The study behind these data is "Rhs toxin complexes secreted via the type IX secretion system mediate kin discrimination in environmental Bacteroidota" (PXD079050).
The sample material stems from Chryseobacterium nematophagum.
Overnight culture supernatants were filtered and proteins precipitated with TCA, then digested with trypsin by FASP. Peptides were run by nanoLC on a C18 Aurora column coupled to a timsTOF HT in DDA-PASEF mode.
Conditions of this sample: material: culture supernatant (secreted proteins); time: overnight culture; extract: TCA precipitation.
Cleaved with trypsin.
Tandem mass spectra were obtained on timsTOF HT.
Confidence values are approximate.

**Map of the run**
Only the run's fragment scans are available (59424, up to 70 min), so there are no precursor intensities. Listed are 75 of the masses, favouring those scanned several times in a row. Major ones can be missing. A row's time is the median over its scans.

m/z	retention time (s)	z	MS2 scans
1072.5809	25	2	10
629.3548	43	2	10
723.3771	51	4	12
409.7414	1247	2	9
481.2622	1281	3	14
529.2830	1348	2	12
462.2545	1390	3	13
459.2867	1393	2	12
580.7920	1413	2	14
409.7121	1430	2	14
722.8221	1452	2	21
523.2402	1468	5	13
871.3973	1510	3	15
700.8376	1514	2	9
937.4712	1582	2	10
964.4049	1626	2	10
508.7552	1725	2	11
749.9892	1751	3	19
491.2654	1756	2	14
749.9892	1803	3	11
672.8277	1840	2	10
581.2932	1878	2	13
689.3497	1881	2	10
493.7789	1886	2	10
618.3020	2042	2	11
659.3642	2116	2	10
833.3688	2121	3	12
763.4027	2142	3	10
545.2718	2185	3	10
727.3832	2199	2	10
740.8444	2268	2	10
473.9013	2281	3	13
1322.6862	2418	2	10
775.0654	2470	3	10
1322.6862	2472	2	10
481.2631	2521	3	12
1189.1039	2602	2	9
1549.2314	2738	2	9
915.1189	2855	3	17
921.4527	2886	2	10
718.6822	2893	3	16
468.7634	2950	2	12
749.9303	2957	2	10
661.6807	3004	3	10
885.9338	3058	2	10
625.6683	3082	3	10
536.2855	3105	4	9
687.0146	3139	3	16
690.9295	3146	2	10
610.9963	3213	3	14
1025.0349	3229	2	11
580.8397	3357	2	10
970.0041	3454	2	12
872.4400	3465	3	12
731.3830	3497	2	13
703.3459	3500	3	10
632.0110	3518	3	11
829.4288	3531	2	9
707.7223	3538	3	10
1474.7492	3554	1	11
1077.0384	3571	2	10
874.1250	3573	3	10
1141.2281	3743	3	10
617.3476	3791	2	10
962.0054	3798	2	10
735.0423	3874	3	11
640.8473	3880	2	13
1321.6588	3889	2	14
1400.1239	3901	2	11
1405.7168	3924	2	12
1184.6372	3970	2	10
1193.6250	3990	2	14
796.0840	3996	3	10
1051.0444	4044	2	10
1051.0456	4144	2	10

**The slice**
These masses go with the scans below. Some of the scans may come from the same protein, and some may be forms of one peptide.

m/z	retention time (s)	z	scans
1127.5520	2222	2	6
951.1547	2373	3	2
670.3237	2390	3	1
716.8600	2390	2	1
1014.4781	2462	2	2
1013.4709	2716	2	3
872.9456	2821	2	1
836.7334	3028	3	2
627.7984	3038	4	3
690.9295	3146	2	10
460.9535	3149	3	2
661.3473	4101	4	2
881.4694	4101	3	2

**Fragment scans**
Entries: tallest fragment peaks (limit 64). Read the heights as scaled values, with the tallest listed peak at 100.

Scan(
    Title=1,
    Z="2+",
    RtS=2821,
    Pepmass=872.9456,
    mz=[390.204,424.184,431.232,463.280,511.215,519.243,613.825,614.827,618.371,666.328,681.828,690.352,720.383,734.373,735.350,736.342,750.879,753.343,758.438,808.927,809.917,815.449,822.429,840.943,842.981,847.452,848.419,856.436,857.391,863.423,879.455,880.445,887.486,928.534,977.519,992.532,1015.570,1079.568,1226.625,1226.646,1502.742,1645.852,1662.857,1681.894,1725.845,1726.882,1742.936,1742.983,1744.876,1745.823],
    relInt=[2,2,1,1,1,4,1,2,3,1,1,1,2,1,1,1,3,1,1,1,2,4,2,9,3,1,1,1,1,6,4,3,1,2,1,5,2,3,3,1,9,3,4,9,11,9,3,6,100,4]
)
Assignments: {"y5": 618.371, "y7": 822.429, "y8": 879.455, "y9": 992.532, "y10": 1079.568, "y11": 1226.625, "y11^2+": 613.825, "y13": 1502.742, "b3": 390.204, "b4": 519.243, "b6": 753.343, "y8-64": 815.449, "y9-64": 928.534, "y10-64": 1015.570, "b7-18": 848.419, "b12-18^2+": 681.828, "precursor-64^2+": 840.943, "precursor": 1744.876}
Assignment: ELFEFSIGGM(ox)RPFAK, confident, 99%
Source protein: Damage-inducible protein DinB (D1632_06835, A0A3M7LCU8)

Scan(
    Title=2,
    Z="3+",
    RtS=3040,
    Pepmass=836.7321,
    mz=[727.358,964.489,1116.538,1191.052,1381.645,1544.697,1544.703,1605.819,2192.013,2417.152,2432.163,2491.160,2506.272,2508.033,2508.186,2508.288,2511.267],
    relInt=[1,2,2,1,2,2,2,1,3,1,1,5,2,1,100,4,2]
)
Assignments: {"y8": 964.489, "b11": 1381.645, "b12": 1544.703, "precursor": 2508.186}
Assignment: KWDEETDIINHYFAQISENR, possible, 60%
Source protein: Damage-inducible protein DinB (D1632_06835, A0A3M7LCU8), if the peptide is right

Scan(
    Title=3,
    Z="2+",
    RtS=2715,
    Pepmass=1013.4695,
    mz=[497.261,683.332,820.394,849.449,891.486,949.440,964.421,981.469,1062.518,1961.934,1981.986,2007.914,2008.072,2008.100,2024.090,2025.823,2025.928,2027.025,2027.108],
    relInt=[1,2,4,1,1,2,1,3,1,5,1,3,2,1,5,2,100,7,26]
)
Assignments: {"y4": 497.261, "y5": 683.332, "y6": 820.394, "y7": 949.440, "y8": 1062.518, "b8": 964.421, "precursor-64^2+": 981.469, "precursor": 2025.928}
Assignment: (pyro)-QFM(ox)TSEQLLEHWQGHR, probable, 90%
Source protein: Damage-inducible protein DinB (D1632_06835, A0A3M7LCU8)

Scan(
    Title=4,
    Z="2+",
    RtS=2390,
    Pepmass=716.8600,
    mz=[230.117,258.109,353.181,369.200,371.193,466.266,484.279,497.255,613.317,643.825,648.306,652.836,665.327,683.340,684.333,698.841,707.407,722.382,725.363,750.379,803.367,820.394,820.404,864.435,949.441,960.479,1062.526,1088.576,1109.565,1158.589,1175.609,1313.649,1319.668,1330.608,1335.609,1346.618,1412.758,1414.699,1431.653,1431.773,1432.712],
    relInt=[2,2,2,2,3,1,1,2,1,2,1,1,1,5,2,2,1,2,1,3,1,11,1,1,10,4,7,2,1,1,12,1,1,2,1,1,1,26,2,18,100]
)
Compared with scan 3, the neutral mass is about 593.22 Da lighter. Shared peaks include that scan's y4, y5, y6, y7 and y8. Shifted by that mass: scan 3's b8 to 371.193 (b3 here).
Assignments: {"y3": 369.200, "y4": 497.255, "y5": 683.340, "y6": 820.394, "y7": 949.441, "y8": 1062.526, "y9": 1175.609, "b2": 258.109, "b3": 371.193, "b4": 484.279, "b5": 613.317, "b6": 750.379, "y6-17": 803.367, "y9-17": 1158.589, "y10-17^2+": 643.825, "b3-18": 353.181, "b4-18": 466.266, "a2": 230.117, "a6": 722.382, "precursor": 1432.712}
Assignment: EQLLEHWQGHR, confident, 99%
Source protein: Damage-inducible protein DinB (D1632_06835, A0A3M7LCU8)

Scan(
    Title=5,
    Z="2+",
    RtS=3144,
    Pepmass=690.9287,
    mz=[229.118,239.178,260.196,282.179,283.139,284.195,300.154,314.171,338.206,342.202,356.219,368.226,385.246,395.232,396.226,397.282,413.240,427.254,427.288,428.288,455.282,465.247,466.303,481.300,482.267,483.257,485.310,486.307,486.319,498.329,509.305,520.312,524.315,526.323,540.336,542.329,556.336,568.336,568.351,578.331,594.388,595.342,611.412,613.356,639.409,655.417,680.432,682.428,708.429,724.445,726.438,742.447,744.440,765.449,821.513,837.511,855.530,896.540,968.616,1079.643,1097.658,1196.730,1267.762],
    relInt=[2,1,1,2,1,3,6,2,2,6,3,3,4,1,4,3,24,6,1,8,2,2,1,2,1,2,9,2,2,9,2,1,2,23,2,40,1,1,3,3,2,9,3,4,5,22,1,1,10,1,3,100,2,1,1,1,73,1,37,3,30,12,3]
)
Assignments: {"y2": 260.196, "y4": 428.288, "y5": 485.310, "y6": 542.329, "y7": 655.417, "y8": 742.447, "y9": 855.530, "y10": 968.616, "y11": 1097.658, "y12": 1196.730, "y13": 1267.762, "b3": 284.195, "b4": 413.240, "b5": 526.323, "b6": 639.409, "b7": 726.438, "b9": 896.540, "y8-18": 724.445, "y9-18": 837.511, "y11-18": 1079.643, "b4-18": 395.232, "b7-18": 708.429, "b8-18": 821.513, "a4": 385.246, "a5": 498.329, "a6": 611.412, "VE internal": 229.118, "PAL internal": 282.179, "GGPA internal": 283.139, "AVE internal": 300.154, "ELI-18 internal": 338.206, "VEL internal": 342.202, "ELI internal": 356.219}
Assignment: LAVELISIGGPALK, confident, 99%
Source protein: Damage-inducible protein DinB (D1632_06835, A0A3M7LCU8)

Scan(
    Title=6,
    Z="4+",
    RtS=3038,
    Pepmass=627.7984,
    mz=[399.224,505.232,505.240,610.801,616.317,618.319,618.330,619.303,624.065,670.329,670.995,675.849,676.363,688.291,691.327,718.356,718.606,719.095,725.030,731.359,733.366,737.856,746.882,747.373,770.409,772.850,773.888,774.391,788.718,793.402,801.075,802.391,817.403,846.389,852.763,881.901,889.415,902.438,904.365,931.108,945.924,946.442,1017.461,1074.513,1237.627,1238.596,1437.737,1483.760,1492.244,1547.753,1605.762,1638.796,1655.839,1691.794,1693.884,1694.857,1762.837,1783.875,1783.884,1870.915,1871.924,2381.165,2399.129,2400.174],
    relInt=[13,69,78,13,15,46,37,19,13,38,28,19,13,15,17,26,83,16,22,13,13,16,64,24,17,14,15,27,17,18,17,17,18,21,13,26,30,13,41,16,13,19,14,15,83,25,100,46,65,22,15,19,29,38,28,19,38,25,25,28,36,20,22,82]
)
Assignments: {"y4": 505.240, "y5": 618.319, "y7": 817.403, "b5": 688.291, "b7": 904.365, "b8": 1017.461, "b11^2+": 691.327, "b12^2+": 772.850, "b13": 1691.794, "b13^2+": 846.389, "b14": 1762.837, "b14^2+": 881.901, "b15^2+": 945.924, "y12-17^2+": 737.856, "y15-17^2+": 902.438}
Assignment: KWDEETDIINHYFAQISENR, probable, 90%
Source protein: Damage-inducible protein DinB (D1632_06835, A0A3M7LCU8)

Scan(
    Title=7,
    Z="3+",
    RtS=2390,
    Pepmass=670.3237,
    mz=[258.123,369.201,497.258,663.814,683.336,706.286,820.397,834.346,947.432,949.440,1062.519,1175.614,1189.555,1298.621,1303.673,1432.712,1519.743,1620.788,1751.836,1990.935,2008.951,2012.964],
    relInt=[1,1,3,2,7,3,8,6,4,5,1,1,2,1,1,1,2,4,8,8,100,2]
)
Assignments: -
Assignment: no reliable match

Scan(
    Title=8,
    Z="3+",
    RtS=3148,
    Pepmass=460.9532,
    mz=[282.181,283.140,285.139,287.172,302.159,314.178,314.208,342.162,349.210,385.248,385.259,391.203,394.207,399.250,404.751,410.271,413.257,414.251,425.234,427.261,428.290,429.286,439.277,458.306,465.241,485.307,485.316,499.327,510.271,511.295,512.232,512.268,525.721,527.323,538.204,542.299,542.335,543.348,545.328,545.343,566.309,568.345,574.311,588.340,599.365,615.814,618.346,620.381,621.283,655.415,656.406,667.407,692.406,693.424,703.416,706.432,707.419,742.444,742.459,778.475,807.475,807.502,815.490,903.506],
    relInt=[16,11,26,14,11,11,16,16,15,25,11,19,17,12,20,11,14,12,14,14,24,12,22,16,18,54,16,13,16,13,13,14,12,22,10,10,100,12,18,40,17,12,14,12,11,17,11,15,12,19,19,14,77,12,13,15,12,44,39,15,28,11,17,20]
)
The same neutral mass as scan 5, in a different charge state and at about the same time. Recurring here: that scan's y4, y5, y6, y7 and y8.
Assignments: {"y4": 428.290, "y5": 485.307, "y6": 542.335, "y7": 655.415, "y8": 742.444, "y3-17": 314.208, "PAL internal": 282.181, "GGPA internal": 283.140}
Assignment: LAVELISIGGPALK, probable, 90%
Source protein: Damage-inducible protein DinB (D1632_06835, A0A3M7LCU8)

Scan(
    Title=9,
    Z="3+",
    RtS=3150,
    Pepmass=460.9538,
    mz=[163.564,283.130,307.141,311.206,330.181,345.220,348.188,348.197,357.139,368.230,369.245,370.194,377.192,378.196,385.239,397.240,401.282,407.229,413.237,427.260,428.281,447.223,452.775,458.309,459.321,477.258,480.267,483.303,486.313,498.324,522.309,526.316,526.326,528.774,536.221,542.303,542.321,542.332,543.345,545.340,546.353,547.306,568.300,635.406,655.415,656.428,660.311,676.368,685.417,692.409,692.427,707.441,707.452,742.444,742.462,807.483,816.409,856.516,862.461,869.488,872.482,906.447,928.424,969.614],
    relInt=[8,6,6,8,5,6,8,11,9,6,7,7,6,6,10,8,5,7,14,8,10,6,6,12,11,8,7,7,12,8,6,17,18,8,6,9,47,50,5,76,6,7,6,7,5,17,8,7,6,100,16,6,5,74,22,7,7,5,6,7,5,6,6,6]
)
Same precursor as scan 8 and at about the same time. Shared peaks include that scan's y4, y6, y7 and y8.
Assignments: {"y4": 428.281, "y6": 542.332, "y7": 655.415, "y8": 742.444, "b4": 413.237, "b5": 526.326}
Assignment: LAVELISIGGPALK, probable, 90%
Source protein: Damage-inducible protein DinB (D1632_06835, A0A3M7LCU8)

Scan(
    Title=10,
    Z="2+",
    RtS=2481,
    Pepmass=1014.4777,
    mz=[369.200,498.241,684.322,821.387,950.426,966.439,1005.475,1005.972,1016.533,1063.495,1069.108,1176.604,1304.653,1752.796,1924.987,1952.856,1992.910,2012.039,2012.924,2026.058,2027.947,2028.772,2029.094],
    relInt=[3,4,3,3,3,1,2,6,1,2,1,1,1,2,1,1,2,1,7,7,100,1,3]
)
Assignments: {"y3": 369.200, "y4": 498.241, "y5": 684.322, "y6": 821.387, "y7": 950.426, "y8": 1063.495, "y9": 1176.604, "y10": 1304.653, "y14": 1752.796, "precursor-18^2+": 1005.475, "precursor-17^2+": 1005.972, "precursor": 2027.947}
Assignment: QFMTSEQLLEHWQ(deam)GHR, confident, 99%
Source protein: Damage-inducible protein DinB (D1632_06835, A0A3M7LCU8)

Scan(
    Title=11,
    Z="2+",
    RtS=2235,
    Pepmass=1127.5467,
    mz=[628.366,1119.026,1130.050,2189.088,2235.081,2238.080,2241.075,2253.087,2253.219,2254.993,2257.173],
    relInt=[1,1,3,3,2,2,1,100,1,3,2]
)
Assignments: -
Assignment: not identified

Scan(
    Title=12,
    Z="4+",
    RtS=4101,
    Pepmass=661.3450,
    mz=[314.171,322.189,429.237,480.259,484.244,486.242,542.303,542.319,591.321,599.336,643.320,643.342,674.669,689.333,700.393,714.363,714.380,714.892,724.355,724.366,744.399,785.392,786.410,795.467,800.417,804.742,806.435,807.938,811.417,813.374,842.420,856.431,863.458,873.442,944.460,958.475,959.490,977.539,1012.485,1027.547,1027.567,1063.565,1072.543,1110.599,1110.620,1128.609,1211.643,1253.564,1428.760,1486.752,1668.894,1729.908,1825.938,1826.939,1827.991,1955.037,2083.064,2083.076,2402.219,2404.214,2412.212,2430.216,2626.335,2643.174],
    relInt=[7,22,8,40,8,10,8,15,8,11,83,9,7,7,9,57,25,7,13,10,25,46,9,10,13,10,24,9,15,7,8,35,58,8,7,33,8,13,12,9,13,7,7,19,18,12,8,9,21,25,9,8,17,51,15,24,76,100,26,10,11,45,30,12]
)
Assignments: {"y7": 806.435, "y8": 863.458, "y10": 1063.565, "y13": 1486.752, "y14^2+": 800.417, "y18": 2083.064, "y21": 2430.216, "b7": 786.410, "y9-17^2+": 480.259, "y15-17^2+": 856.431, "y21-18": 2412.212, "b5-18": 542.303, "b11-18^2+": 643.342, "IEA internal": 314.171, "PEKE internal": 484.244}
Assignment: VIEAFPEKELFEFSIGGMRPFAK, probable, 90%
Source protein: Damage-inducible protein DinB (D1632_06835, A0A3M7LCU8)
Another precursor seems to contribute: SEVIIKEDLTAAAYAAYR, charge 3, m/z 662.01; its peaks: b4 429.237, b5 542.319, y5 643.320, y7 785.392, b9 1027.567, b10 1128.609, y15 1668.894

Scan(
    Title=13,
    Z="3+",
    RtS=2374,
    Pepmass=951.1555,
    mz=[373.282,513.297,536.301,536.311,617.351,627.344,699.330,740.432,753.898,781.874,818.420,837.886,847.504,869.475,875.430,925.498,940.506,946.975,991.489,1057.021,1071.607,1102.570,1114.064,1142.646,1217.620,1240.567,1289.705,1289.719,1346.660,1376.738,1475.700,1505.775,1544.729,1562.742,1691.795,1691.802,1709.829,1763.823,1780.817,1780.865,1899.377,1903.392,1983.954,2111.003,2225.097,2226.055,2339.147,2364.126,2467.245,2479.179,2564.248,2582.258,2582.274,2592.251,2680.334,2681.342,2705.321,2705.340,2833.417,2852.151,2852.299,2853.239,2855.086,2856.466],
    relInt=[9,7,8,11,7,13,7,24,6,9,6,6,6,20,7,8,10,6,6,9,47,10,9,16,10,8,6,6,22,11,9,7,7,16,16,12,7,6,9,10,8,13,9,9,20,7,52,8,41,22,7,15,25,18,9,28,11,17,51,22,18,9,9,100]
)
Assignments: {"y3": 373.282, "y5": 617.351, "y9": 1071.607, "y9^2+": 536.301, "y10": 1142.646, "y11": 1289.705, "y12": 1376.738, "y13": 1505.775, "y19": 2225.097, "y20": 2339.147, "y21": 2467.245, "y22": 2582.258, "y23": 2681.342, "b5": 513.297, "b6": 627.344, "b7": 740.432, "b8": 869.475, "b9": 940.506, "b11": 1217.620, "b12": 1346.660, "b13": 1475.700, "b14": 1562.742, "b14^2+": 781.874, "b15": 1709.829, "b16": 1780.817, "b21": 2364.126, "b22": 2479.179, "b23": 2592.251, "b24": 2705.340, "y22-18": 2564.248, "b14-18": 1544.729, "b15-18": 1691.795, "b16-17": 1763.823, "PQTKED internal": 699.330}
Assignment: GIVDKNIEAYNEESFAPQTKEDILK, confident, 99%
Source protein: Damage-inducible protein DinB (D1632_06835, A0A3M7LCU8)

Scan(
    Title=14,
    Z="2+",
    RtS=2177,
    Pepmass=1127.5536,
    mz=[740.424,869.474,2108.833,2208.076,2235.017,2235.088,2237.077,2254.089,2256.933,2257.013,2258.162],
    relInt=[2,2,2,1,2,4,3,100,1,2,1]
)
Assignments: {"b7": 740.424, "b8": 869.474}
Assignment: GIVDKNIEAYNEESFAPQTK as its M+1 isotope, unlikely, 35%; GIVDKNIEAYNEESFAPQ(deam)TK, unlikely, 15%; GIVDKNIEAYN(deam)EESFAPQTK, unlikely, 10%
Source protein: Damage-inducible protein DinB (D1632_06835, A0A3M7LCU8), if the peptide is right

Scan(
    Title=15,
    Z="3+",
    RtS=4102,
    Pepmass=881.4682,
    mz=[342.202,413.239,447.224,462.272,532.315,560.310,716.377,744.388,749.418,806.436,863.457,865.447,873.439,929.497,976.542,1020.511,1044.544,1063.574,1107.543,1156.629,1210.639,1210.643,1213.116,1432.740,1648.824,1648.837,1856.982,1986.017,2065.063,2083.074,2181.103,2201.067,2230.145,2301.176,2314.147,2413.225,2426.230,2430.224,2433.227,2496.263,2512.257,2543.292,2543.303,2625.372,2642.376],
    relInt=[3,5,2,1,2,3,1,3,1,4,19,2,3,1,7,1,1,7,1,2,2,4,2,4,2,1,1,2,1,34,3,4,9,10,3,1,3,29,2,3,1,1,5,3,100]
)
Same neutral mass as scan 12, at another charge and at about the same time. The peaks in common include that scan's y7, y8, y10, y18 and y21.
Assignments: {"y4": 462.272, "y6": 749.418, "y7": 806.436, "y8": 863.457, "y9": 976.542, "y10": 1063.574, "y11": 1210.639, "y16": 1856.982, "y17": 1986.017, "y18": 2083.074, "y19": 2230.145, "y20": 2301.176, "y21": 2430.224, "y22": 2543.303, "b3": 342.202, "b4": 413.239, "b5": 560.310, "b10": 1156.629, "b12": 1432.740, "b19": 2181.103, "b21^2+": 1213.116, "b22": 2496.263, "y18-18": 2065.063, "b14-18": 1648.824, "a5": 532.315, "precursor": 2642.376}
Assignment: VIEAFPEKELFEFSIGGMRPFAK, confident, 99%
Source protein: Damage-inducible protein DinB (D1632_06835, A0A3M7LCU8)

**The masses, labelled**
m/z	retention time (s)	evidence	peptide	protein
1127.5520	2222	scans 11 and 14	GIVDKNIEAYNEESFAPQTK as its M+1 isotope (only a guess)	Damage-inducible protein DinB (A0A3M7LCU8), if the peptide is right
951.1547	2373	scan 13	GIVDKNIEAYNEESFAPQTKEDILK	Damage-inducible protein DinB (A0A3M7LCU8)
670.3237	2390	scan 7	unlabelled	-
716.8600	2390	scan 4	EQLLEHWQGHR	Damage-inducible protein DinB (A0A3M7LCU8)
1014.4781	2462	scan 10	QFMTSEQLLEHWQ(deam)GHR	Damage-inducible protein DinB (A0A3M7LCU8)
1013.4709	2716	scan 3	(pyro)-QFM(ox)TSEQLLEHWQGHR	Damage-inducible protein DinB (A0A3M7LCU8)
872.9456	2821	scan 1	ELFEFSIGGM(ox)RPFAK	Damage-inducible protein DinB (A0A3M7LCU8)
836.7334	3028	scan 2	KWDEETDIINHYFAQISENR (uncertain)	Damage-inducible protein DinB (A0A3M7LCU8), if the peptide is right
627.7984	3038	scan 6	KWDEETDIINHYFAQISENR	Damage-inducible protein DinB (A0A3M7LCU8)
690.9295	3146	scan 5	LAVELISIGGPALK	Damage-inducible protein DinB (A0A3M7LCU8)
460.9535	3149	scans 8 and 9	LAVELISIGGPALK	Damage-inducible protein DinB (A0A3M7LCU8)
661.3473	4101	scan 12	VIEAFPEKELFEFSIGGMRPFAK	Damage-inducible protein DinB (A0A3M7LCU8)
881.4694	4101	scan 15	VIEAFPEKELFEFSIGGMRPFAK	Damage-inducible protein DinB (A0A3M7LCU8)

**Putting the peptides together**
- Scans 1, 3, 4, 5, 6, 8, 9, 10, 12, 13 and 15: 7 peptides of Damage-inducible protein DinB (D1632_06835, A0A3M7LCU8). These scans cover residues 10-25 and 31-112 of its 163 residues. Scans 2 and 14 may belong here too.